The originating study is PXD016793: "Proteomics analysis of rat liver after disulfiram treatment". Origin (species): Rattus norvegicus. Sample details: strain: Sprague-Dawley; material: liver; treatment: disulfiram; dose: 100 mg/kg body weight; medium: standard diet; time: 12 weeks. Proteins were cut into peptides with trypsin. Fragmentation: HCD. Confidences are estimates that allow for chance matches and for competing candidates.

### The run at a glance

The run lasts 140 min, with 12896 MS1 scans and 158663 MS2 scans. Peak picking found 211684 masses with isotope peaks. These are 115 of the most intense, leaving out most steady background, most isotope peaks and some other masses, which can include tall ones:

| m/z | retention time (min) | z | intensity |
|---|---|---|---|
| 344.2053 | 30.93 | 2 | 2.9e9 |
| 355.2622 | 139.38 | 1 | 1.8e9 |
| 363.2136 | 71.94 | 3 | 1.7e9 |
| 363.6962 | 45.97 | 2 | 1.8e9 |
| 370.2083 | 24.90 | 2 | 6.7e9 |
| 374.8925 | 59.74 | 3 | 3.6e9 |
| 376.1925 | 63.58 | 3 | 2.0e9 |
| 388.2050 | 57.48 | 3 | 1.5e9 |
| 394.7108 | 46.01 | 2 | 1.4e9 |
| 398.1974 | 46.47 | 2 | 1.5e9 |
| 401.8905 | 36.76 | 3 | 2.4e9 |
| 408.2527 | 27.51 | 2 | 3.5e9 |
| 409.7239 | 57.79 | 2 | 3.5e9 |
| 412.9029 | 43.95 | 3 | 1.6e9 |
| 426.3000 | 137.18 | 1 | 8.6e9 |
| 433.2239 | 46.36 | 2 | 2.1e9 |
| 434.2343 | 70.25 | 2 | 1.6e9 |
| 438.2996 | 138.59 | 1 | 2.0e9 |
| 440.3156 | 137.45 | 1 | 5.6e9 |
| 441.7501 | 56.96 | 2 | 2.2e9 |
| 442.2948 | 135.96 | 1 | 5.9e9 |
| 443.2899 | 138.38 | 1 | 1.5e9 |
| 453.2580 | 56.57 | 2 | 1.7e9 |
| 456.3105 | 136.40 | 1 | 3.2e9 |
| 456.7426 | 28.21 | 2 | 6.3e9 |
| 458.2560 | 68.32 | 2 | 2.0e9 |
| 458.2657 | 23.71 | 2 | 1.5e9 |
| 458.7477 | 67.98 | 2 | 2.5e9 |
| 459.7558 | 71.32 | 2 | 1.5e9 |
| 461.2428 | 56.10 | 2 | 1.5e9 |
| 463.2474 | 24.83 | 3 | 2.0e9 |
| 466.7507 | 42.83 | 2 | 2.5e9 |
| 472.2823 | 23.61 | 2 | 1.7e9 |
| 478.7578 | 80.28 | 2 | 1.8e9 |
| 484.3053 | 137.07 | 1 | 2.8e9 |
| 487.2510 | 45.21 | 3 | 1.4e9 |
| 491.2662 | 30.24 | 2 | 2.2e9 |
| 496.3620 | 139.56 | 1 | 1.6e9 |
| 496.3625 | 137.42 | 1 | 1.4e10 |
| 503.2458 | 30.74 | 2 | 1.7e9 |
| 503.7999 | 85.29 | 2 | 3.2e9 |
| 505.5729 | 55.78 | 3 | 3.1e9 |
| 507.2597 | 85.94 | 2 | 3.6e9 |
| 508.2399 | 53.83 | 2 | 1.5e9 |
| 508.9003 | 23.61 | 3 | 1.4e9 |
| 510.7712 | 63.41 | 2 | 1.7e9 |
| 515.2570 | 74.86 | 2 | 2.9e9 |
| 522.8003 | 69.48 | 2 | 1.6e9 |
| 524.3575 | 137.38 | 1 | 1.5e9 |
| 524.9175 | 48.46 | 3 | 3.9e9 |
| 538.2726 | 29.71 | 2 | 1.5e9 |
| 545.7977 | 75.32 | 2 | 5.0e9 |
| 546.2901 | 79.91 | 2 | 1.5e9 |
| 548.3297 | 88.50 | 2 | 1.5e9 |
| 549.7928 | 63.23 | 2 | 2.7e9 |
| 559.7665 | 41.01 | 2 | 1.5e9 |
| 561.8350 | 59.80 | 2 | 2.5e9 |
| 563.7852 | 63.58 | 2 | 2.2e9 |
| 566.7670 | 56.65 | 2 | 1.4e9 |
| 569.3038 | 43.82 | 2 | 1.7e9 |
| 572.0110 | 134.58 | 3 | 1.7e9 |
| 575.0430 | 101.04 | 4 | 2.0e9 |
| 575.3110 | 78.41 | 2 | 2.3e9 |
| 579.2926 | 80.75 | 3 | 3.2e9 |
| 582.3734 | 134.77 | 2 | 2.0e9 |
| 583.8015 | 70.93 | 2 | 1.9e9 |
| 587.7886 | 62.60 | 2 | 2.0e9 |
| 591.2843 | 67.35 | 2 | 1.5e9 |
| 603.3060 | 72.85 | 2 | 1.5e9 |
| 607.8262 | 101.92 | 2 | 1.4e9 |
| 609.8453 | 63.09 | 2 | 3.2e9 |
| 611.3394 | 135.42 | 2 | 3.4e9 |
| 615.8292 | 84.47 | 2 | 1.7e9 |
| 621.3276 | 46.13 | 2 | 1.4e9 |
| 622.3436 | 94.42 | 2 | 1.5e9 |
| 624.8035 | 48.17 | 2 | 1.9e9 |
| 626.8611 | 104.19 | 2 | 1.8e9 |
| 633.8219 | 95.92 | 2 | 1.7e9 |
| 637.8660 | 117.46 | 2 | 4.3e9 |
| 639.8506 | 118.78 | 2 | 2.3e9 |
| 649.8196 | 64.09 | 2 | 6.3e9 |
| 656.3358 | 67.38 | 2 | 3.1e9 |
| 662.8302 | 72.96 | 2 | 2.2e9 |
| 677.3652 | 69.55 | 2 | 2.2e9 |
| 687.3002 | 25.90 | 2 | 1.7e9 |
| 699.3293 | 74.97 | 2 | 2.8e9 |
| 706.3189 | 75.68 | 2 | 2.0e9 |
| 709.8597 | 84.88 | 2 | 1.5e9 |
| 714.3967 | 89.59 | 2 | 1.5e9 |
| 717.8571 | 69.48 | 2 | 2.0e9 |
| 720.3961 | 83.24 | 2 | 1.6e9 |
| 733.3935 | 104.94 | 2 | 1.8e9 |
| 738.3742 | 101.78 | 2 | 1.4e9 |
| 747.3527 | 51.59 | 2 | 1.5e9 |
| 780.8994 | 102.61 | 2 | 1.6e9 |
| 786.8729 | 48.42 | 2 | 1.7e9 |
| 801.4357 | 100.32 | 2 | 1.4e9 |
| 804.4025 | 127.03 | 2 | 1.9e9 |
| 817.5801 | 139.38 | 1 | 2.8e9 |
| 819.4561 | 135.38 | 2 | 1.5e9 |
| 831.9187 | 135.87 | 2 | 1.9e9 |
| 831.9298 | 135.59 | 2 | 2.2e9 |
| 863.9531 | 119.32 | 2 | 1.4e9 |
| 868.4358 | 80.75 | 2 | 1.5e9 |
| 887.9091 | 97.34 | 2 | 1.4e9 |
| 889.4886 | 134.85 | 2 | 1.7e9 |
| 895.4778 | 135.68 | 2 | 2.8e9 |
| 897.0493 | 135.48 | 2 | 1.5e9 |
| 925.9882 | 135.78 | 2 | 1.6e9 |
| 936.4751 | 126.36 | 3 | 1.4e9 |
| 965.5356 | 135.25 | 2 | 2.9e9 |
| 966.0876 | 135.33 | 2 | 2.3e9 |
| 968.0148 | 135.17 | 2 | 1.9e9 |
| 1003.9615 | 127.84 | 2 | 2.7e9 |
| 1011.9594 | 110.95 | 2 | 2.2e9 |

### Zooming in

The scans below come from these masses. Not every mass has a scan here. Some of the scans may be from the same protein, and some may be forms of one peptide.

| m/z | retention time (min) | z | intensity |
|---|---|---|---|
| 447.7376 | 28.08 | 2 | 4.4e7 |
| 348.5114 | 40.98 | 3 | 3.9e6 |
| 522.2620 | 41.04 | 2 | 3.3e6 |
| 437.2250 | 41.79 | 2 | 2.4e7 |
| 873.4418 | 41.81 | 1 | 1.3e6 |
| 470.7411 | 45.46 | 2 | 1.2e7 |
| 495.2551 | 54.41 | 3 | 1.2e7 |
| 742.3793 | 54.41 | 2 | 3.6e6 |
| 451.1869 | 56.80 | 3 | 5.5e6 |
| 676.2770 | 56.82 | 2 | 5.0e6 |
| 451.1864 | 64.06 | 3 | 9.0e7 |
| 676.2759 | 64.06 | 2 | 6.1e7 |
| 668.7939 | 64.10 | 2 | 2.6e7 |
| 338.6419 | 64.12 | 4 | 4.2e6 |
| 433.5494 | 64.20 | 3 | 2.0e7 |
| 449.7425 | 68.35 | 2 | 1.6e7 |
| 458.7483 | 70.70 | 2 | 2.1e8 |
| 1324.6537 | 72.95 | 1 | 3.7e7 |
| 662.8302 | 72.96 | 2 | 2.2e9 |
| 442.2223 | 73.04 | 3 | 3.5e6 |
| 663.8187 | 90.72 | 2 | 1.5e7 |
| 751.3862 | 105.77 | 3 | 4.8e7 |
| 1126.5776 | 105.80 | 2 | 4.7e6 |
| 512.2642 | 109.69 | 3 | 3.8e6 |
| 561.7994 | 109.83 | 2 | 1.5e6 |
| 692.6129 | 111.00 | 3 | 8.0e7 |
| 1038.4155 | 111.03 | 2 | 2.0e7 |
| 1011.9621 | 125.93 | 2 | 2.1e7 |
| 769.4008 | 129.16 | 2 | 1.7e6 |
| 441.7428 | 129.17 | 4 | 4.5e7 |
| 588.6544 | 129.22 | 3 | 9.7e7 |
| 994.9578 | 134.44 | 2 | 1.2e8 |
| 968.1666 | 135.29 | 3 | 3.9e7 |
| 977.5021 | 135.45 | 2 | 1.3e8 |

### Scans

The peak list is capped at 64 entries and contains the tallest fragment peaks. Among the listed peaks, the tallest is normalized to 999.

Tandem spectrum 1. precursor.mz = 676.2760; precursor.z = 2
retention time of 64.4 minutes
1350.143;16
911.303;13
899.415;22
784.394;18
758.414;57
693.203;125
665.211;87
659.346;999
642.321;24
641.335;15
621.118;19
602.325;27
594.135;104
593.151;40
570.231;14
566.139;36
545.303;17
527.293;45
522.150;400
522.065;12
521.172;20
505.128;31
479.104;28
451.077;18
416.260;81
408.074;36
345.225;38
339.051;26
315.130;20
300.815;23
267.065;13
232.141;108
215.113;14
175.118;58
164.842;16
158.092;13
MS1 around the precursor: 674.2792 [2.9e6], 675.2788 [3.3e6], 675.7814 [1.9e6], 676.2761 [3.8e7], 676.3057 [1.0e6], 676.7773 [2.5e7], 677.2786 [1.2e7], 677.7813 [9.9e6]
Putative peptide: VNPDDVGGEALGR plus an iron(III) ion in place of three protons (+52.911 Da), site not determined, probability 90%
Peak assignments: y1-17 at 158.092; y1 at 175.118; y2-17 at 215.113; y2 at 232.141; GGEA internal at 315.130; y3 at 345.225; y4 at 416.260; b4 at 479.104; y5-18 at 527.293; y5 at 545.303; a5 at 566.139; b5 at 594.135; y6 at 602.325; y7-18 at 641.335; y7-17 at 642.321; y7 at 659.346; a6 at 665.211; b6 at 693.203; y8 at 758.414

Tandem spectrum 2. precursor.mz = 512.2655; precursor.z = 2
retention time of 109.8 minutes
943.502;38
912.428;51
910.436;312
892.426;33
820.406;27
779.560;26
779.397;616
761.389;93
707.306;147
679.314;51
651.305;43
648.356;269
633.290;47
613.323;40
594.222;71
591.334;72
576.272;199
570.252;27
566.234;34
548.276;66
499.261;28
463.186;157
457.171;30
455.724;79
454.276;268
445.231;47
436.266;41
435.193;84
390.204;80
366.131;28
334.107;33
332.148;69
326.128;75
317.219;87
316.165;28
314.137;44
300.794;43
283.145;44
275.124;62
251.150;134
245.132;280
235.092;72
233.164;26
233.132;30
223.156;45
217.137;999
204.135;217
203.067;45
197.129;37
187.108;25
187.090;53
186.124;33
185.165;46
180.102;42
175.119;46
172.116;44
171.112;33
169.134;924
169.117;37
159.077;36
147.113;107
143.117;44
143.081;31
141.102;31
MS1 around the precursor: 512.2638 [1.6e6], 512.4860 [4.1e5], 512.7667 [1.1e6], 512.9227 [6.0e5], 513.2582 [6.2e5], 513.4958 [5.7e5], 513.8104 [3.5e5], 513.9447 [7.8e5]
Putative peptide: IMMGHHLGK, probability 99%
Peak assignments: LG-28 internal at 143.117; y1 at 147.113; LG internal at 171.112; y2-18 at 186.124; y2-17 at 187.108; y2 at 204.135; a2 at 217.137; HL-28 internal at 223.156; b2 at 245.132; HL internal at 251.150; HH internal at 275.124; y6-17^2 at 316.165; y3 at 317.219; MGH internal at 326.128; GHH internal at 332.148; y7^2 at 390.204; y4-18 at 436.266; GHHL internal at 445.231; y4 at 454.276; y8^2 at 455.724; MMGH internal at 457.171; MGHH internal at 463.186; b5 at 570.252; y5 at 591.334; y6 at 648.356; a6 at 679.314; b6 at 707.306; y7 at 779.397; y8 at 910.436

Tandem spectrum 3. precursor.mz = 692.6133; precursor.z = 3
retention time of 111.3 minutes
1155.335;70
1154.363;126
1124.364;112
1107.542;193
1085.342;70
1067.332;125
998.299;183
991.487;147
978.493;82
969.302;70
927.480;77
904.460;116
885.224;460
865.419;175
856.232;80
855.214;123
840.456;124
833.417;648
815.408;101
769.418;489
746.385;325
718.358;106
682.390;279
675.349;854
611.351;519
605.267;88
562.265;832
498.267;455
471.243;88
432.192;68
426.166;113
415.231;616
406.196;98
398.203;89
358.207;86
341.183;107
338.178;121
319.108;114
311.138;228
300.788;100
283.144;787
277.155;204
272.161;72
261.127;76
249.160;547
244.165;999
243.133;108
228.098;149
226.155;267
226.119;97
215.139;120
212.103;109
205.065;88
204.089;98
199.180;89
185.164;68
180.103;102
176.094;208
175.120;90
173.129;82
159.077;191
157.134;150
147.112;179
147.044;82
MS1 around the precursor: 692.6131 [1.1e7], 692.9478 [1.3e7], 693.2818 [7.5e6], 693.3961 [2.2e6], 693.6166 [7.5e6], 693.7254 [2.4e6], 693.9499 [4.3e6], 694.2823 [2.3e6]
Putative peptide: YFDSFGDLSSASAIM(+15.99)GNPK with an iron(III) ion in place of three protons (+52.911 Da); the site is not settled, probability 90%
Peak assignments: y1 at 147.112; SA internal at 159.077; M(+15.99)G internal at 205.065; NP internal at 212.103; y2-18 at 226.155; y2 at 244.165; IM(+15.99) internal at 261.127; SAI internal at 272.161; a2 at 283.144; b2 at 311.138; M(+15.99)GN internal at 319.108; y6^2 at 338.178; y3-17 at 341.183; y3 at 358.207; y4-17 at 398.203; y4 at 415.231; b3 at 426.166; IM(+15.99)GN internal at 432.192; y5-64 at 498.267; y5 at 562.265; y6-64 at 611.351; y6 at 675.349; y7-64 at 682.390; y7 at 746.385; y8-64 at 769.418; y8-18 at 815.408; y8 at 833.417; y9-64 at 840.456; b7 at 885.224; y9 at 904.460; y10 at 991.487; b9-18 at 1067.332; b9 at 1085.342; b10-18 at 1154.363

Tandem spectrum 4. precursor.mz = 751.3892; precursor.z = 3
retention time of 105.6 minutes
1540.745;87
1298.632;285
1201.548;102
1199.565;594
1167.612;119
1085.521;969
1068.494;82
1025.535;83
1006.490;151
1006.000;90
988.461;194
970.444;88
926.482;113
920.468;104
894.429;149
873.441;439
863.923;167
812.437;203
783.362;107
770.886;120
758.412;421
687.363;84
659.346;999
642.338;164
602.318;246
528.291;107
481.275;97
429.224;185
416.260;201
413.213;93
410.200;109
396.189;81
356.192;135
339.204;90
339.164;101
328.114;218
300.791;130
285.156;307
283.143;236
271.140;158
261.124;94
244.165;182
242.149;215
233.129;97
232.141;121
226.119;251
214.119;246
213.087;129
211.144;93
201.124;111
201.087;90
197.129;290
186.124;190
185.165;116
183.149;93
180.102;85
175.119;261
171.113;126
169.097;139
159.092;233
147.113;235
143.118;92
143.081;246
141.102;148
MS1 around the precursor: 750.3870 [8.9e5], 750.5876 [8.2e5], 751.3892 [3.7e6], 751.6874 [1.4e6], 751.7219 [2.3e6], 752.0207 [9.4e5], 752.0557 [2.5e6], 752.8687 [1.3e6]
Compared with scan 1, the neutral mass is about 900.61 Da heavier. Shared peaks include that scan's y1, y2, y4, y6, y7 and y8.
Putative peptide: AAVNGLWGK(+57.02)VNPDDVGGEALGR, probability 75%
Peak assignments: b2 at 143.081; AV-28 internal at 143.118; imm. W at 159.092; AV internal at 171.113; y1 at 175.119; VN-28 internal at 186.124; EA internal at 201.087; PD internal at 213.087; VN internal at 214.119; y2 at 232.141; b3 at 242.149; VNG internal at 271.140; AVN internal at 285.156; PDD internal at 328.114; b4-17 at 339.164; b4 at 356.192; b5-17 at 396.189; b5 at 413.213; y4 at 416.260; WGK(+57.02) internal at 429.224; WGK(+57.02)V internal at 528.291; y6 at 602.318; y7 at 659.346; y8 at 758.412; y15^2 at 770.886; y16^2 at 863.923; y9 at 873.441; y17^2 at 920.468; y10-18 at 970.444; y10 at 988.461; y19^2 at 1006.000; y11-17 at 1068.494; y11 at 1085.521; b11 at 1167.612; y12 at 1199.565; y13 at 1298.632

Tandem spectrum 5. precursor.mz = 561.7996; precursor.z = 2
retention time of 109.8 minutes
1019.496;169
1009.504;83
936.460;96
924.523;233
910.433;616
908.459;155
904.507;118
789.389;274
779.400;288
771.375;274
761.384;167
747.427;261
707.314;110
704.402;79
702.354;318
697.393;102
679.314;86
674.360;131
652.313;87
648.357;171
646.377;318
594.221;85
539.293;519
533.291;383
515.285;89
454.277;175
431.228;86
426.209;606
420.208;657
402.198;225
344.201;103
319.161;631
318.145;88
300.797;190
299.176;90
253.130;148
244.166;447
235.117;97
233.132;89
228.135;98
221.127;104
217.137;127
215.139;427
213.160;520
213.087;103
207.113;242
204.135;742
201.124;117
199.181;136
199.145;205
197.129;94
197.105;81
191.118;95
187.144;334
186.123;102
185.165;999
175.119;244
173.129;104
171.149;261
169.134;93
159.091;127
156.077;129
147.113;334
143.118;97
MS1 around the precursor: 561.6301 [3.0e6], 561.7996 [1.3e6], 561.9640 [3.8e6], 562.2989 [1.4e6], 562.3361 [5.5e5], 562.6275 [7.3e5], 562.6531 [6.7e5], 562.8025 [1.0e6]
Against scan 2, this peptide measures about 99.07 Da heavier. Shared peaks include that scan's y1, y2, y4, y6, y7 and y8. Moved by the same mass: that scan's b2 to 344.201 (b3 here).
Putative peptide: VIMMGHHLGK, probability 99%
Peak assignments: y1 at 147.113; a2 at 185.165; y2-18 at 186.123; y2 at 204.135; b2 at 213.160; b3 at 344.201; y4 at 454.277; y6 at 648.357; y7 at 779.400; y8 at 910.433

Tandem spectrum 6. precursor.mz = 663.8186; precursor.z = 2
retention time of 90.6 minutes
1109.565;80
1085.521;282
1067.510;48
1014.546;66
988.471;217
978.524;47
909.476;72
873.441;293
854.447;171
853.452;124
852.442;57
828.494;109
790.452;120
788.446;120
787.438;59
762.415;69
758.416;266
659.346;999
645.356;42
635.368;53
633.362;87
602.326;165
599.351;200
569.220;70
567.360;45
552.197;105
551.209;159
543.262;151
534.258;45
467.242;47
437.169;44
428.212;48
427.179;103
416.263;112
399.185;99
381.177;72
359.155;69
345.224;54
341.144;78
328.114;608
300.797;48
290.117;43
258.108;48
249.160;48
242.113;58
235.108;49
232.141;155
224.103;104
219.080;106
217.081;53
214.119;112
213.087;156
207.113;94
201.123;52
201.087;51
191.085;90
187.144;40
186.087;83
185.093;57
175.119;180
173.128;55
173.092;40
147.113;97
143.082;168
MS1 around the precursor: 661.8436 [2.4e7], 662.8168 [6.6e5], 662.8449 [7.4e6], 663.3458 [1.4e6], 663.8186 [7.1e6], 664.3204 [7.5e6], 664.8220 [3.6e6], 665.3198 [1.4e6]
Relative to scan 1, this peptide measures about 24.91 Da lighter. The peaks in common include that scan's y1, y2, y3, y4, y6, y7 and y8. Moved by the same mass: that scan's b5 to 569.220.
Putative peptide: (+27.99)-VNPDDVGGEALGR, probability 75%
Peak assignments: EA-28 internal at 173.092; y1 at 175.119; PD-28 internal at 185.093; EA internal at 201.087; PD internal at 213.087; a2 at 214.119; b2-18 at 224.103; y2 at 232.141; b2 at 242.113; GEA internal at 258.108; PDD internal at 328.114; y3 at 345.224; y4 at 416.263; b4-17 at 437.169; y11-18^2 at 534.258; y11^2 at 543.262; b5-18 at 551.209; b5-17 at 552.197; b5 at 569.220; y6 at 602.326; y7 at 659.346; y8 at 758.416; y9 at 873.441; y10 at 988.471; y11-18 at 1067.510; y11 at 1085.521

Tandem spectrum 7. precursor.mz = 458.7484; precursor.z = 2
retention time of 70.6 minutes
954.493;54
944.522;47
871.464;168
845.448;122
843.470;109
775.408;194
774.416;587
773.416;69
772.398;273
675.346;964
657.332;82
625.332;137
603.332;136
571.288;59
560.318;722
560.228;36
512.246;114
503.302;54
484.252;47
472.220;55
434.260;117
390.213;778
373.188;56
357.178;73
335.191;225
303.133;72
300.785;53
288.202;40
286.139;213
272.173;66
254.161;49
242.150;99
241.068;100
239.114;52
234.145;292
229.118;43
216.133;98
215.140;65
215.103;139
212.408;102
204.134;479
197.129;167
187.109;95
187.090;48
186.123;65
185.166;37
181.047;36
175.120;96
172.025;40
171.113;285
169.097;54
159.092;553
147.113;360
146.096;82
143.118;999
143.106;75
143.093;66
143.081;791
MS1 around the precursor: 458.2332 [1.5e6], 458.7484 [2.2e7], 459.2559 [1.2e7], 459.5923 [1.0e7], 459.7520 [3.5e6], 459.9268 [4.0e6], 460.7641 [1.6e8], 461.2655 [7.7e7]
Putative peptide: AAVN(+0.98)GLWGK, probability 99%
Peak assignments: b2 at 143.081; AV-28 internal at 143.118; y1 at 147.113; imm. W at 159.092; AV internal at 171.113; y2-18 at 186.123; y2-17 at 187.109; y2 at 204.134; VN(+0.98) internal at 215.103; b3 at 242.150; AVN(+0.98) internal at 286.139; b4 at 357.178; y3-17 at 373.188; y3 at 390.213; N(+0.98)GLW internal at 472.220; y4 at 503.302; y5 at 560.318; y6 at 675.346; y7 at 774.416; y8 at 845.448

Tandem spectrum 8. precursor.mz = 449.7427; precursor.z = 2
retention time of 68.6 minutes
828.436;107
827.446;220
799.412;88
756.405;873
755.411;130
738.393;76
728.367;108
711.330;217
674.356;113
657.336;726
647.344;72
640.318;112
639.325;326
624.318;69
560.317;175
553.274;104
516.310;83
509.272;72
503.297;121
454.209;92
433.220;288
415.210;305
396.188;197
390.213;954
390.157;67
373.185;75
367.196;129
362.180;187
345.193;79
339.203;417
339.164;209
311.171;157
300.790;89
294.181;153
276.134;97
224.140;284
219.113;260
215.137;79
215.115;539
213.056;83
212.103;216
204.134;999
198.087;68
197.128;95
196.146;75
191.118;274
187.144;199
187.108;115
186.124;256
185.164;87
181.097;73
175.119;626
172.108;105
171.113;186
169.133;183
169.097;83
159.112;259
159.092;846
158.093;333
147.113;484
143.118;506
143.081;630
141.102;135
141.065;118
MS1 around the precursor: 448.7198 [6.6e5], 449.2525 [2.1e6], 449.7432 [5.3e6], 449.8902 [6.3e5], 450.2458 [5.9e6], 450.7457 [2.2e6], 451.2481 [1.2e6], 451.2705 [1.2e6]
Compared with scan 7, this peptide measures about 18.01 Da lighter. Recurring here: scan 7's b2, y1, y2, y3, y4 and y5. Moved by the same mass: that scan's b4 to 339.164, y6 to 657.336, y7 to 756.405, y8 to 827.446.
Putative peptide: AAVN(-17.03)GLWGK, probability 75%
Peak assignments: b2 at 143.081; AV-28 internal at 143.118; y1 at 147.113; imm. W at 159.092; AV internal at 171.113; y2-18 at 186.124; y2-17 at 187.108; y2 at 204.134; b3-18 at 224.140; a4 at 311.171; b4 at 339.164; VN(-17.03)GL internal at 367.196; y3-17 at 373.185; y3 at 390.213; b5 at 396.188; N(-17.03)GLW internal at 454.209; y4 at 503.297; b6 at 509.272; y5 at 560.317; y6 at 657.336; y7 at 756.405; y8 at 827.446

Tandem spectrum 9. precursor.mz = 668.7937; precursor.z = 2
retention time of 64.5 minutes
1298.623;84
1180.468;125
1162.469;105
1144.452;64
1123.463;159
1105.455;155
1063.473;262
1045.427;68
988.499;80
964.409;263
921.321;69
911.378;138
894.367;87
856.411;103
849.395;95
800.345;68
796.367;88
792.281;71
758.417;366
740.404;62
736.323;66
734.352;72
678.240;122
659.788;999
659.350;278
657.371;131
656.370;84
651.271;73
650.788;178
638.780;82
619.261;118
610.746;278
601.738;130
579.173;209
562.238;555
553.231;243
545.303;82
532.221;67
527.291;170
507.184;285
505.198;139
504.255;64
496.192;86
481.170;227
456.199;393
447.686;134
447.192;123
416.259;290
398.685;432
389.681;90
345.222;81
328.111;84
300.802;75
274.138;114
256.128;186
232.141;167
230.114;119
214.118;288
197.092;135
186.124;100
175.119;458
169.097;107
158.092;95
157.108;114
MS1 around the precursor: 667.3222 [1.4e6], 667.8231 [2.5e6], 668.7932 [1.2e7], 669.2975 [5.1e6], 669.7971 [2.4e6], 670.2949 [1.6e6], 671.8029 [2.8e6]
Relative to scan 1, this peptide measures about 14.96 Da lighter. Shared peaks include that scan's y1, y2, y3, y4, y5, y7 and y8. Shifted by that mass: that scan's b5 to 579.173, b6 to 678.240.
Putative peptide: VNPDDVGGEALGR and a calcium ion in place of two protons (+37.947 Da), position not fixed by the fragments, probability 90%
Peak assignments: y1-18 at 157.108; y1-17 at 158.092; y1 at 175.119; a2 at 186.124; b2-17 at 197.092; b2 at 214.118; y2 at 232.141; y3 at 345.222; y4 at 416.259; y9-18^2 at 447.192; y9-17^2 at 447.686; y9^2 at 456.199; y10-17^2 at 505.198; y5-18 at 527.291; y5 at 545.303; y11-18^2 at 553.231; y11^2 at 562.238; b5 at 579.173; y12-17^2 at 610.746; y12^2 at 619.261; y7 at 659.350; precursor-18^2 at 659.788; b6 at 678.240; y8-18 at 740.404; y8 at 758.417; b8 at 792.281; y9-17 at 894.367; y9 at 911.378; b9 at 921.321; b11 at 1105.455; y11 at 1123.463; b12-18 at 1144.452; b12 at 1162.469

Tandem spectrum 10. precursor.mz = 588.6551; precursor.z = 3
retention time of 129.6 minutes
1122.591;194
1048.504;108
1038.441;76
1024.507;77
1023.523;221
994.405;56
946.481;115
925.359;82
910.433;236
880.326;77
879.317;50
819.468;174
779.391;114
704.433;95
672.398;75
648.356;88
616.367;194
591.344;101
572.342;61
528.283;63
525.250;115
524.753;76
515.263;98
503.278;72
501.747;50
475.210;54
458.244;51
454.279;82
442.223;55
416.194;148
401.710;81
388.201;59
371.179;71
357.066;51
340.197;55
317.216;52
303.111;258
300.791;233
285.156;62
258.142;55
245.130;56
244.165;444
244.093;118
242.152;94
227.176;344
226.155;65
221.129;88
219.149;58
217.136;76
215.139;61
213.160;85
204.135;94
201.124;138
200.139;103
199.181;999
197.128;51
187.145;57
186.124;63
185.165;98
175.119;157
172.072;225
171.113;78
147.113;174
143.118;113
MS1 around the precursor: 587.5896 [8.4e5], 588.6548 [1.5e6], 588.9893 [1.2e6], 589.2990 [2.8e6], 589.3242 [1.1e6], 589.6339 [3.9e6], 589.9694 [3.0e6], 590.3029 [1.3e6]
Compared with scan 5, this peptide measures about 641.36 Da heavier. Recurring here: scan 5's y1, y2, y4, y6, y7 and y8.
Putative peptide: LLGNMIVIMMGHHLGK, probability 99%
Peak assignments: y1 at 147.113; y2-18 at 186.124; a2 at 199.181; y2 at 204.135; b2 at 227.176; LGN internal at 285.156; GNM internal at 303.111; y3 at 317.216; LGNM internal at 416.194; y4 at 454.279; NMIV internal at 458.244; y5 at 591.344; y6 at 648.356; y7 at 779.391; y8 at 910.433; y9 at 1023.523; y10 at 1122.591

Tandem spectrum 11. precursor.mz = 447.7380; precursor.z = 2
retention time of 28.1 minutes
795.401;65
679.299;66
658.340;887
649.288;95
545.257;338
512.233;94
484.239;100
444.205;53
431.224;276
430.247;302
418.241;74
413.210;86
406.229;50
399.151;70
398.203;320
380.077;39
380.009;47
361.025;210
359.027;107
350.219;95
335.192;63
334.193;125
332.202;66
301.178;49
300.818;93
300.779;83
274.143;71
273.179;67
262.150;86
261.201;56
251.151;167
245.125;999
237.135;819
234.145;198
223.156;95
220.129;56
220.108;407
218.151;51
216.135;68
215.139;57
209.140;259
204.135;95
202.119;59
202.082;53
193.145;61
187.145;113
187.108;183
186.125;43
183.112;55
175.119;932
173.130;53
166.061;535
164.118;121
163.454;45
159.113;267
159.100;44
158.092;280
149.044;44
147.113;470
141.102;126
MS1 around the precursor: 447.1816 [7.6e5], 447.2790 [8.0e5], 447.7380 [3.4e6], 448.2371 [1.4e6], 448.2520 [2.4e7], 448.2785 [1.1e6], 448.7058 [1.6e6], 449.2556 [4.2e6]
Putative peptide: VHLTD(-18.01)AEK, probability 60%; else VHLTDAE(-18.01)K, probability 20%; else VHLT(-18.01)DAEK, probability 10%
Peak assignments, assuming the first: y1 at 147.113; a2 at 209.140; b2 at 237.135; b3 at 350.219; y7^2 at 398.203; TD(-18.01)AE internal at 399.151; y4 at 444.205; y5 at 545.257; y6 at 658.340; y7 at 795.401

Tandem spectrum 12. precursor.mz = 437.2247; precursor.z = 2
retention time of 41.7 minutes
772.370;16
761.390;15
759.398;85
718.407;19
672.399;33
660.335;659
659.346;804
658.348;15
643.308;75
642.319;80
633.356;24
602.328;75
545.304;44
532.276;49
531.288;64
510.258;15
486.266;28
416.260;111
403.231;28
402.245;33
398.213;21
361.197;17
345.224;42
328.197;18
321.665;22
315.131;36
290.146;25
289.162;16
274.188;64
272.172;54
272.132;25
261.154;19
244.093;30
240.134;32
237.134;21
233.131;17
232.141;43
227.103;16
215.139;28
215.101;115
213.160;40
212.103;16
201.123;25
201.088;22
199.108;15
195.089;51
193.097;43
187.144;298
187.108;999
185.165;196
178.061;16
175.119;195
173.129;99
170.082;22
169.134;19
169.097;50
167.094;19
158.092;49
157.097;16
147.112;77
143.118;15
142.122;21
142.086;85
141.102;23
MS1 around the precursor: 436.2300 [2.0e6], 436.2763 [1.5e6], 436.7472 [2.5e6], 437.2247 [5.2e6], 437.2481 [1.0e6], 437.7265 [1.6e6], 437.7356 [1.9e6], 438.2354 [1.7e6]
Compared with scan 9, this peptide measures about 463.14 Da lighter. Shared peaks include that scan's y1, y2, y3, y4, y5 and y7. Moved by the same mass: scan 9's b6 to 215.101 (b2 here).
Putative peptide: DVGGEALGR, probability 99%
Peak assignments: VG internal at 157.097; y1-17 at 158.092; y1 at 175.119; a2 at 187.108; EA internal at 201.088; b2 at 215.101; y2 at 232.141; GGE internal at 244.093; GGEA internal at 315.131; y7-17^2 at 321.665; y3-17 at 328.197; y3 at 345.224; y4 at 416.260; y5 at 545.304; y6 at 602.328; y7 at 659.346

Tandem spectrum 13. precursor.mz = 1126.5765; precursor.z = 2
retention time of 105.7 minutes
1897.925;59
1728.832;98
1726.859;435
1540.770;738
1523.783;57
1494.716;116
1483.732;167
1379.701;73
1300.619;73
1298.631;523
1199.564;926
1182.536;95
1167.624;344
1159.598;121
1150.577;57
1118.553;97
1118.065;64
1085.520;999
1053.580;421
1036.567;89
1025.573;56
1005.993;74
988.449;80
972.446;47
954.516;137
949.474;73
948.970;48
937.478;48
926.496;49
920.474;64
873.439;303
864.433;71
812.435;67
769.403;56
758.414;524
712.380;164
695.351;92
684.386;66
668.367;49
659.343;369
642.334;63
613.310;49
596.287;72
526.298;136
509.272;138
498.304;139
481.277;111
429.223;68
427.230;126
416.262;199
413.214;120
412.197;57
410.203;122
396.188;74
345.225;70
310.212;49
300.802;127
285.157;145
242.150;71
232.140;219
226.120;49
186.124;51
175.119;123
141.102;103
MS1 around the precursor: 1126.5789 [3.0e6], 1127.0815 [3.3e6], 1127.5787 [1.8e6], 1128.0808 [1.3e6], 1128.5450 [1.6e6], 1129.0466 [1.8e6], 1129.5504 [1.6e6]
Compared with scan 12, the neutral mass is about 1378.70 Da heavier. Recurring here: scan 12's y1, y2, y3, y4 and y7.
Putative peptide: AAVNGLWGK(+57.02)VNPDDVGGEALGR, probability 90%
Peak assignments: y1 at 175.119; y2 at 232.140; b3 at 242.150; AVN internal at 285.157; y3 at 345.225; b5-17 at 396.188; b5 at 413.214; y4 at 416.262; WGK(+57.02) internal at 429.223; a6 at 498.304; b6-17 at 509.272; b6 at 526.298; y7 at 659.343; a7 at 684.386; b7-17 at 695.351; b7 at 712.380; y8 at 758.414; b8 at 769.403; y9 at 873.439; y17^2 at 920.474; b9-17 at 937.478; y18^2 at 948.970; y18^2 isotope at 949.474; b9 at 954.516; y19^2 at 1005.993; b10-17 at 1036.567; b10 at 1053.580; y11 at 1085.520; precursor-17^2 at 1118.065; b11 at 1167.624; y12-17 at 1182.536; y12 at 1199.564; y13 at 1298.631; b13 at 1379.701; y14 at 1483.732; b14 at 1494.716; y15 at 1540.770; y16 at 1726.859

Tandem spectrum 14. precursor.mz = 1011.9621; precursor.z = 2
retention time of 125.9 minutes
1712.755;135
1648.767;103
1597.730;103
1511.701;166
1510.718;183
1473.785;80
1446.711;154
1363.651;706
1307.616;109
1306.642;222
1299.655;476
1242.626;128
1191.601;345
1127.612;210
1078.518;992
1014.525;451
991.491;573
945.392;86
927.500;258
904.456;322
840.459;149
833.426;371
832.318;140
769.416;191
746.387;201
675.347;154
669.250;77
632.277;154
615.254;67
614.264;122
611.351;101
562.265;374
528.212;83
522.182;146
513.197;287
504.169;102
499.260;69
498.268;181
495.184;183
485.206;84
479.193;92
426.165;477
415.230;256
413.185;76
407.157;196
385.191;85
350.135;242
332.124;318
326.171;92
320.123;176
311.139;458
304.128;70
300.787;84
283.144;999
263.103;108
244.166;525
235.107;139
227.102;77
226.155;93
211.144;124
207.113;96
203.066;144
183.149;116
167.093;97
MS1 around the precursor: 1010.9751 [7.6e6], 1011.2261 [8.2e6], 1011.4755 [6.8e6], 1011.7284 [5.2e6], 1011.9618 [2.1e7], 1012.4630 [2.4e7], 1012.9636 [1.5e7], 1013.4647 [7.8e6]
Against scan 3, the neutral mass is about 52.91 Da lighter. Shared peaks include that scan's y2, y4, y5, y6, y7, y8, y9 and y10. Shifted by that mass: that scan's b7 to 832.318.
Putative peptide: YFDSFGDLSSASAIM(+15.99)GNPK, probability 99%
Peak assignments: DS internal at 203.066; SF-28 internal at 207.113; y2-18 at 226.155; SF internal at 235.107; y2 at 244.166; FD internal at 263.103; a2 at 283.144; b2 at 311.139; FGD internal at 320.123; FDS-18 internal at 332.124; FDS internal at 350.135; DSFG internal at 407.157; y4 at 415.230; b3 at 426.165; a4 at 485.206; b4-18 at 495.184; y5-64 at 498.268; b4 at 513.197; y5 at 562.265; y6-64 at 611.351; y6 at 675.347; y7 at 746.387; y8-64 at 769.416; b7 at 832.318; y8 at 833.426; y9-64 at 840.459; y9 at 904.456; b8 at 945.392; y10 at 991.491; y11-64 at 1014.525; y11 at 1078.518; y12-64 at 1127.612; y12 at 1191.601; y13-64 at 1242.626; y14-64 at 1299.655; y13 at 1306.642; y14 at 1363.651; y15 at 1510.718

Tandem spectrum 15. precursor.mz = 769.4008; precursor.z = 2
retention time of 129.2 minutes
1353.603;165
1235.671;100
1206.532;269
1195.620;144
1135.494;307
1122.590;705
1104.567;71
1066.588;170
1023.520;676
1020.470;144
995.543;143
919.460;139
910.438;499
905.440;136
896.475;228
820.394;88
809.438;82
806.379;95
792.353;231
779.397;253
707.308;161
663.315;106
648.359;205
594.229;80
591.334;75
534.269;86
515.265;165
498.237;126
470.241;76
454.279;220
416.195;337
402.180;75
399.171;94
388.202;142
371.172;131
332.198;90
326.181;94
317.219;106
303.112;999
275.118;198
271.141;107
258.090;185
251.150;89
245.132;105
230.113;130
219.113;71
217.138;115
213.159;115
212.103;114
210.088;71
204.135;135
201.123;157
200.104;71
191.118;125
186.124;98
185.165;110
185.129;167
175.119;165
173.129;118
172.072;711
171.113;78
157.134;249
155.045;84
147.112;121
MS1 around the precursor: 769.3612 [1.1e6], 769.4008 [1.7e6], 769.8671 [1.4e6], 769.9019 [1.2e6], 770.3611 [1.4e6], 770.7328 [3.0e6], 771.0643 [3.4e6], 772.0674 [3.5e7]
Compared with scan 10, the neutral mass is about 226.16 Da lighter. Shared peaks include that scan's y3, y4, y5, y6, y7, y8, y9 and y10.
Putative peptide: GNMIVIMMGHHLGK, probability 90%
Peak assignments: y1 at 147.112; b2-17 at 155.045; LG internal at 171.113; b2 at 172.072; IV-28 internal at 185.165; y2-18 at 186.124; y2 at 204.135; IV internal at 213.159; MI-28 internal at 217.138; MI internal at 245.132; HL internal at 251.150; a3 at 275.118; b3 at 303.112; y3 at 317.219; a4 at 388.202; b4-17 at 399.171; b4 at 416.195; y4 at 454.279; b5-17 at 498.237; b5 at 515.265; y5 at 591.334; y6 at 648.359; y7 at 779.397; y8 at 910.438; y9 at 1023.520; y10 at 1122.590; y11 at 1235.671

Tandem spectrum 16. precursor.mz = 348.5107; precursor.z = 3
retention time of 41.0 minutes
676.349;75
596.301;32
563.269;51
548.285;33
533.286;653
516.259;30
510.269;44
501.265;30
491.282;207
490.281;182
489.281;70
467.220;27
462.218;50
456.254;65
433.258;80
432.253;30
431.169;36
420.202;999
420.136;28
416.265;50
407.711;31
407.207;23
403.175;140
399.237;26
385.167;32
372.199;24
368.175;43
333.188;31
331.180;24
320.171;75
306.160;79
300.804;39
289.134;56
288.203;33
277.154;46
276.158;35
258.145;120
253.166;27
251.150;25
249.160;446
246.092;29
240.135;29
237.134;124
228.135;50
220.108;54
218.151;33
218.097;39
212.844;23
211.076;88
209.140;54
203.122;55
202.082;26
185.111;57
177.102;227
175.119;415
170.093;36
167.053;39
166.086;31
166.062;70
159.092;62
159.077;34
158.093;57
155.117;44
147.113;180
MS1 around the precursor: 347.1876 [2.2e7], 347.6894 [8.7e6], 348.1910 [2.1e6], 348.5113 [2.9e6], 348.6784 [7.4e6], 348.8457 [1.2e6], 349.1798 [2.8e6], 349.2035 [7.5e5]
Putative peptide: MVHLTDAEK, probability 90%
Peak assignments: y1 at 147.113; a2 at 203.122; y2-18 at 258.145; y2 at 276.158; b3 at 368.175; y7^2 at 407.207; y4 at 462.218; y5 at 563.269; y6 at 676.349

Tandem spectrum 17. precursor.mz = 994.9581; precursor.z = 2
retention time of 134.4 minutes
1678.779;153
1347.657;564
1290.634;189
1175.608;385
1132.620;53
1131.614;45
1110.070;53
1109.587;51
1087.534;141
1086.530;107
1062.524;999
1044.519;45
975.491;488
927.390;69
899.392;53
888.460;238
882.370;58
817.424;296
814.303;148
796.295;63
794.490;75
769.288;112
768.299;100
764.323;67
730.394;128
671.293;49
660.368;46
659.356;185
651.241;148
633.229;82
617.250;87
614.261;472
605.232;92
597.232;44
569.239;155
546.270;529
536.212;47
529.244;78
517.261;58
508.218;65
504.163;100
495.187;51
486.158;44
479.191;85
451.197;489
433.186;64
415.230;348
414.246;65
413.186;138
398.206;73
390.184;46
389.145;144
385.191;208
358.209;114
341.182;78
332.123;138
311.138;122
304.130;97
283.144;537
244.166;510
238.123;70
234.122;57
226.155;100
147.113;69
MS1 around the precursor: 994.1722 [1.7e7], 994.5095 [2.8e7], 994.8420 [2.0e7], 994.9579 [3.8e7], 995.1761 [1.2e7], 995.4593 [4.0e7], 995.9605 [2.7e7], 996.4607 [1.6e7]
Relative to scan 14, this peptide measures about 34.01 Da lighter. The peaks in common include scan 14's b2, y2 and y4.
Putative peptide: YFD(-18.01)SFGDLSSASAIMGNPK, probability 60%; else YFDS(-18.01)FGDLSSASAIMGNPK, probability 25%
Peak assignments, assuming the first: y1 at 147.113; y2-18 at 226.155; y2 at 244.166; a2 at 283.144; b2 at 311.138; FD(-18.01)S internal at 332.123; y3-17 at 341.182; y3 at 358.209; D(-18.01)SFG internal at 389.145; y4-17 at 398.206; y4 at 415.230; FD(-18.01)SF internal at 479.191; b4 at 495.187; y5-17 at 529.244; y5 at 546.270; y6 at 659.356; y7 at 730.394; b7-18 at 796.295; b7 at 814.303; y8 at 817.424; y9 at 888.460; a8 at 899.392; b8 at 927.390; y10 at 975.491; y11-18 at 1044.519; y11 at 1062.524; y12 at 1175.608; y13 at 1290.634; y14 at 1347.657; y17 at 1678.779

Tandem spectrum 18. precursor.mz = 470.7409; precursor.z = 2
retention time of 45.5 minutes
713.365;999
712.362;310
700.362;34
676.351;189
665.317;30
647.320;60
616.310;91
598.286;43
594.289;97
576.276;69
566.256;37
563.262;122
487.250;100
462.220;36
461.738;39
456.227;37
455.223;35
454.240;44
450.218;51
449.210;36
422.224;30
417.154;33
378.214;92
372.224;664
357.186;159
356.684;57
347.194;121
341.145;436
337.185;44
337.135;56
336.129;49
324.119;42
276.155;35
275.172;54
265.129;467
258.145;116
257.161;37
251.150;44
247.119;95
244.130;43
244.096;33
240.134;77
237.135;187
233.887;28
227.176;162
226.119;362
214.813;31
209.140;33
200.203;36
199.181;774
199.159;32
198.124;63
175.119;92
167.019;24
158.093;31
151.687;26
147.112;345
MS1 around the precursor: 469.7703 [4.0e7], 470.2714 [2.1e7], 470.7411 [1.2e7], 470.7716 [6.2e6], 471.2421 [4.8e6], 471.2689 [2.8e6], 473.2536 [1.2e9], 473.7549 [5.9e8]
Compared with scan 16, the neutral mass is about 103.04 Da lighter. Shared peaks include scan 16's y1, y2, y4, y5 and y6. Shifted by that mass: that scan's b3 to 265.129 (b2 here).
Putative peptide: (+27.99)-VHLTDAEK, probability 85%
Peak assignments: y1 at 147.112; a2 at 237.135; b4^2 at 240.134; b2-18 at 247.119; y2-18 at 258.145; b2 at 265.129; y2 at 276.155; y3 at 347.194; b3 at 378.214; precursor-18^2 at 461.738; y4 at 462.220; y5 at 563.262; b5-18 at 576.276; b5 at 594.289; b6-18 at 647.320; b6 at 665.317; y6 at 676.351

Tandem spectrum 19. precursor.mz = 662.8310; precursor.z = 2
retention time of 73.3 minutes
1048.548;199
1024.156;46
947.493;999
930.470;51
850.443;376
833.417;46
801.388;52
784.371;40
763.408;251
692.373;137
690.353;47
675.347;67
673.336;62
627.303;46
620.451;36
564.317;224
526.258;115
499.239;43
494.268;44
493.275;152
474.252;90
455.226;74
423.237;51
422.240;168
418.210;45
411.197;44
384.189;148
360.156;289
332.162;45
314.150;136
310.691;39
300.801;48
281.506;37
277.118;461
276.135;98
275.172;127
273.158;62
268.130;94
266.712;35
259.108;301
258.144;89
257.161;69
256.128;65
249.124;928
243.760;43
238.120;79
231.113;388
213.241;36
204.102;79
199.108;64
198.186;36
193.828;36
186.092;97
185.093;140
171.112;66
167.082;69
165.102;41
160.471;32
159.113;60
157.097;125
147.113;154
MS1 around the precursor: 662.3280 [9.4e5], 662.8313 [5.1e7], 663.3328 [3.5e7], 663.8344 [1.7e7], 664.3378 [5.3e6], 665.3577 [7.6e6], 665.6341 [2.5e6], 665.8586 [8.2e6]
Putative peptide: EFTPSAQAAFQK, probability 99%
Peak assignments: y1 at 147.113; PS-28 internal at 157.097; PS-18 internal at 167.082; TP-28 internal at 171.112; PS internal at 185.093; TP internal at 199.108; PSA-18 internal at 238.120; a2 at 249.124; PSA internal at 256.128; y2-18 at 257.161; y2-17 at 258.144; b2-18 at 259.108; y2 at 275.172; FQ internal at 276.135; b2 at 277.118; b3-18 at 360.156; PSAQ internal at 384.189; QAAF internal at 418.210; y3 at 422.240; PSAQA internal at 455.226; y9^2 at 474.252; y4 at 493.275; PSAQAA internal at 526.258; y5 at 564.317; y6-17 at 675.347; y6 at 692.373; y7 at 763.408; y8-17 at 833.417; y8 at 850.443; y9-17 at 930.470; y9 at 947.493; y10 at 1048.548

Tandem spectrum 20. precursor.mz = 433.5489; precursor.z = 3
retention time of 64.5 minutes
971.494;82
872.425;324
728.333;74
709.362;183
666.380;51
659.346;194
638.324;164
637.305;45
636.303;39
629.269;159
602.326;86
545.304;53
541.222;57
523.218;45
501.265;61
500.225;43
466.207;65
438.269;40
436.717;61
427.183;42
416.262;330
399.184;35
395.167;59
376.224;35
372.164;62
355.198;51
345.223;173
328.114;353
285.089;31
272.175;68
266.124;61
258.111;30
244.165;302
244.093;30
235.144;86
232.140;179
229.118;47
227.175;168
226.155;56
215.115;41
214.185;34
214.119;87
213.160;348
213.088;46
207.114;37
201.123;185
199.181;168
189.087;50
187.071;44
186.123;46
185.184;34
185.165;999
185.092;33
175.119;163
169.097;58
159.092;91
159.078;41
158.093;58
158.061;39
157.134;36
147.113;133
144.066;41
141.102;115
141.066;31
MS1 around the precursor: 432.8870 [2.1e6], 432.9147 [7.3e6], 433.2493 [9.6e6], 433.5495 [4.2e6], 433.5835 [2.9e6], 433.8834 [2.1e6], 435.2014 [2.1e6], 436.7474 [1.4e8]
Compared with scan 9, this peptide measures about 37.95 Da lighter. The peaks in common include that scan's b2, y1, y2, y3, y4, y5 and y7. Shifted by that mass: that scan's b5 to 541.222.
Putative peptide: VNPDDVGGEALGR, probability 99%
Peak assignments: y1-17 at 158.093; y1 at 175.119; a2 at 186.123; b2 at 214.119; y2-17 at 215.115; y2 at 232.140; GGE internal at 244.093; GEA internal at 258.111; PDD internal at 328.114; y3 at 345.223; y4 at 416.262; PDDV internal at 427.183; b5-18 at 523.218; b5 at 541.222; y5 at 545.304; y6 at 602.326; y7 at 659.346

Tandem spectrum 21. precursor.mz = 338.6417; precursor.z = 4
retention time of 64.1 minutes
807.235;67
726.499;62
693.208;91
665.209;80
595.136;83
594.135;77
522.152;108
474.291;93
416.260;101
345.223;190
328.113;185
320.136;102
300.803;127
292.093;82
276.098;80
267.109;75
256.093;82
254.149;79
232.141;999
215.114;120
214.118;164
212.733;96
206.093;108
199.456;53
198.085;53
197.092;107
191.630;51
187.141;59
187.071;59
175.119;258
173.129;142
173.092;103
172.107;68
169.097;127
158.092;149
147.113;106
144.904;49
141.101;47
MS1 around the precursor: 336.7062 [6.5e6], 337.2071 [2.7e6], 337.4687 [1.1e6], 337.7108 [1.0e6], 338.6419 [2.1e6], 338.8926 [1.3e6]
Same neutral mass as scan 1, at another charge and at about the same time. The peaks in common include scan 1's b5, b6, y1, y2, y3 and y4.
Putative peptide: VNPDDVGGEALGR with an iron(III) ion in place of three protons (+52.911 Da) (unlocalised), probability 90%
Peak assignments: y1-17 at 158.092; y1 at 175.119; GE internal at 187.071; b2-17 at 197.092; b2 at 214.118; y2-17 at 215.114; y2 at 232.141; y3 at 345.223; y4 at 416.260; b5 at 594.135; a6 at 665.209; b6 at 693.208

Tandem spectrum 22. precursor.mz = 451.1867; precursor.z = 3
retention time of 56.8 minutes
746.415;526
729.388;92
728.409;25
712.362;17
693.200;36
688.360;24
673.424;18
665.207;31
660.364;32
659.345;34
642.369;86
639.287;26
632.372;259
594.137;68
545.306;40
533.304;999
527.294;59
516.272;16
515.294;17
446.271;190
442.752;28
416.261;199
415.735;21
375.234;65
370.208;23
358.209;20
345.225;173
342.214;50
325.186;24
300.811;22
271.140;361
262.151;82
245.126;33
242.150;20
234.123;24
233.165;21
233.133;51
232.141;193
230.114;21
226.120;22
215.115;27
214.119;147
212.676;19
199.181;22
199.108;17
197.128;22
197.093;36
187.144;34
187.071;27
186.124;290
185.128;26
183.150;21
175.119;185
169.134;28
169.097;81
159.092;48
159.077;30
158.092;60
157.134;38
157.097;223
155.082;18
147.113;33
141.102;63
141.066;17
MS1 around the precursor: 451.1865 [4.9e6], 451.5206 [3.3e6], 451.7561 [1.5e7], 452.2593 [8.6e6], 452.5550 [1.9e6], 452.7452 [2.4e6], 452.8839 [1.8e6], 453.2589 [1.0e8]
Same neutral mass as scan 21, at another charge, but 7 min earlier. Shared peaks include scan 21's b2, b5, b6, y1, y2, y3 and y4.
Putative peptide: VNPDDVGGEALGR with an iron(III) ion in place of three protons (+52.911 Da); the site is not settled, probability 90%
Peak assignments: y1-17 at 158.092; y1 at 175.119; a2 at 186.124; b2-17 at 197.093; b2 at 214.119; y2-17 at 215.115; y2 at 232.141; ALG internal at 242.150; y3 at 345.225; y4 at 416.261; y5-18 at 527.294; y5 at 545.306; b5 at 594.137; y7 at 659.345; a6 at 665.207; b6 at 693.200

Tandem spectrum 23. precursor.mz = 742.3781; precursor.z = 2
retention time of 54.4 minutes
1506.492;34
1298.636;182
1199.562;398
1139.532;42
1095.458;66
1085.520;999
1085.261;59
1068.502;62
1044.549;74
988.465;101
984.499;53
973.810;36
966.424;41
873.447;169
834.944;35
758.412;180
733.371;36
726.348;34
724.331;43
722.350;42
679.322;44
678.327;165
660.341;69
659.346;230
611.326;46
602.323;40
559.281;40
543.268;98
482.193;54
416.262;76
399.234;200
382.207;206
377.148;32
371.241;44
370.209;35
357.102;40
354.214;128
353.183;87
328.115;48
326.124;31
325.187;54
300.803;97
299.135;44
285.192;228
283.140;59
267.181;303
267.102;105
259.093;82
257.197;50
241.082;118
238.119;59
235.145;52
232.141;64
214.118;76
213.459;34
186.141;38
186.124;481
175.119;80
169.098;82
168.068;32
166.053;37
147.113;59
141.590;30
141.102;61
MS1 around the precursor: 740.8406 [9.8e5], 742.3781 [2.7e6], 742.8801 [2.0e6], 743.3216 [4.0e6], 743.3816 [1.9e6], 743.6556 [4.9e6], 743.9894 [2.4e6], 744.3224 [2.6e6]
Against scan 20, the neutral mass is about 185.12 Da heavier. Recurring here: scan 20's y1, y2, y4, y6 and y7. Moved by the same mass: that scan's b2 to 399.234 (b4 here), b5 to 726.348 (b7 here).
Putative peptide: GKVNPDDVGGEALGR, probability 99%
Peak assignments: b2-17 at 169.098; y1 at 175.119; b2 at 186.124; VN internal at 214.118; y2 at 232.141; a3 at 257.197; b3-18 at 267.181; b3 at 285.192; PDD internal at 328.115; a4 at 371.241; b4-17 at 382.207; b4 at 399.234; y4 at 416.262; y11^2 at 543.268; y6 at 602.323; b6 at 611.326; y7 at 659.346; b7 at 726.348; precursor-18^2 at 733.371; y8 at 758.412; y9 at 873.447; y10 at 988.465; b11 at 1068.502; y11 at 1085.520; b12 at 1139.532; y12 at 1199.562; y13 at 1298.636

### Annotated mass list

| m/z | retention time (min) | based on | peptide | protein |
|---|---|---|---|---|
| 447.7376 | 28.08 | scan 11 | VHLTD(-18.01)AEK (site uncertain) | Hbb (or a close relative) |
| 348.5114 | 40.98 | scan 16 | MVHLTDAEK | Hbb (or a close relative) |
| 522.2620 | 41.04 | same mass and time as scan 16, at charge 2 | MVHLTDAEK | Hbb (or a close relative) |
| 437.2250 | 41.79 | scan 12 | DVGGEALGR | Hbb (or a close relative) |
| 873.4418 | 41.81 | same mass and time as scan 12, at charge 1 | DVGGEALGR | Hbb (or a close relative) |
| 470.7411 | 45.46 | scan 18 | (+27.99)-VHLTDAEK | Hbb (or a close relative) |
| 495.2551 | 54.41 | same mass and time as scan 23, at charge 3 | GKVNPDDVGGEALGR | Hbb (or a close relative) |
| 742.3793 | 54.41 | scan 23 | GKVNPDDVGGEALGR | Hbb (or a close relative) |
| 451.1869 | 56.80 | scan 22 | VNPDDVGGEALGR, carrying an iron(III) ion in place of three protons (+52.911 Da) at an undetermined site | Hbb (or a close relative) |
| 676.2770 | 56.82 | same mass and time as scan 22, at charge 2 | VNPDDVGGEALGR with an iron(III) ion in place of three protons (+52.911 Da); the site is not settled | Hbb (or a close relative) |
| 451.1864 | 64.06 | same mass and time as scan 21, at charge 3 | VNPDDVGGEALGR and an iron(III) ion in place of three protons (+52.911 Da), position not fixed by the fragments | Hbb (or a close relative) |
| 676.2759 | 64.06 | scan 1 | VNPDDVGGEALGR + an iron(III) ion in place of three protons (+52.911 Da) (site open) | Hbb (or a close relative) |
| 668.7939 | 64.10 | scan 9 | VNPDDVGGEALGR with a calcium ion in place of two protons (+37.947 Da) (unlocalised) | Hbb (or a close relative) |
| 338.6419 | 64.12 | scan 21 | VNPDDVGGEALGR, carrying an iron(III) ion in place of three protons (+52.911 Da) at an undetermined site | Hbb (or a close relative) |
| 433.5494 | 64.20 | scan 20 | VNPDDVGGEALGR | Hbb (or a close relative) |
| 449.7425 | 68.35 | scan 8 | AAVN(-17.03)GLWGK (uncertain) | Hbb (or a close relative), if the peptide is right |
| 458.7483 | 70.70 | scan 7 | AAVN(+0.98)GLWGK | Hbb (or a close relative) |
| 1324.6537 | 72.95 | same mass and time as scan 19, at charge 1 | EFTPSAQAAFQK | a variant or close relative of Hbb |
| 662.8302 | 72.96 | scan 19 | EFTPSAQAAFQK | a variant or close relative of Hbb |
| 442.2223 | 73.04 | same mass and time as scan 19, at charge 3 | EFTPSAQAAFQK | a variant or close relative of Hbb |
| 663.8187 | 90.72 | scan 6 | (+27.99)-VNPDDVGGEALGR (uncertain) | Hbb (or a close relative), if the peptide is right |
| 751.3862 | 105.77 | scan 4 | AAVNGLWGK(+57.02)VNPDDVGGEALGR (uncertain) | Hbb (or a close relative), if the peptide is right |
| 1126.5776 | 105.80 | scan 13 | AAVNGLWGK(+57.02)VNPDDVGGEALGR | Hbb (or a close relative) |
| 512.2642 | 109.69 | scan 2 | IMMGHHLGK | a variant or close relative of Hbb |
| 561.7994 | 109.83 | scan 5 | VIMMGHHLGK | a variant or close relative of Hbb |
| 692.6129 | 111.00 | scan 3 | YFDSFGDLSSASAIM(+15.99)GNPK + an iron(III) ion in place of three protons (+52.911 Da) (site open) | Hbb (or a close relative) |
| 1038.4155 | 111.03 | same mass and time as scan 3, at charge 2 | YFDSFGDLSSASAIM(+15.99)GNPK + an iron(III) ion in place of three protons (+52.911 Da) (site open) | Hbb (or a close relative) |
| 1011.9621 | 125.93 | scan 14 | YFDSFGDLSSASAIM(+15.99)GNPK | Hbb (or a close relative) |
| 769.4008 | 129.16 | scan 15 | GNMIVIMMGHHLGK | a variant or close relative of Hbb |
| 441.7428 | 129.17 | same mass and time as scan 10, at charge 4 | LLGNMIVIMMGHHLGK | a variant or close relative of Hbb |
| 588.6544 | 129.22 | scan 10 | LLGNMIVIMMGHHLGK | a variant or close relative of Hbb |
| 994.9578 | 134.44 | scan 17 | YFD(-18.01)SFGDLSSASAIMGNPK (site uncertain) | Hbb (or a close relative) |
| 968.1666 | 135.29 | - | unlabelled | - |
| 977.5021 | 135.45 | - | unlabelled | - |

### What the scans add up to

- Scans 1, 2, 3, 5, 7, 9, 10, 11, 12, 13, 14, 15, 16, 17, 18, 19, 20, 21, 22 and 23: 13 peptides of Hemoglobin subunit beta-1 (Hbb, P02091) or of its close relatives. Scans 4, 6 and 8 may belong here too.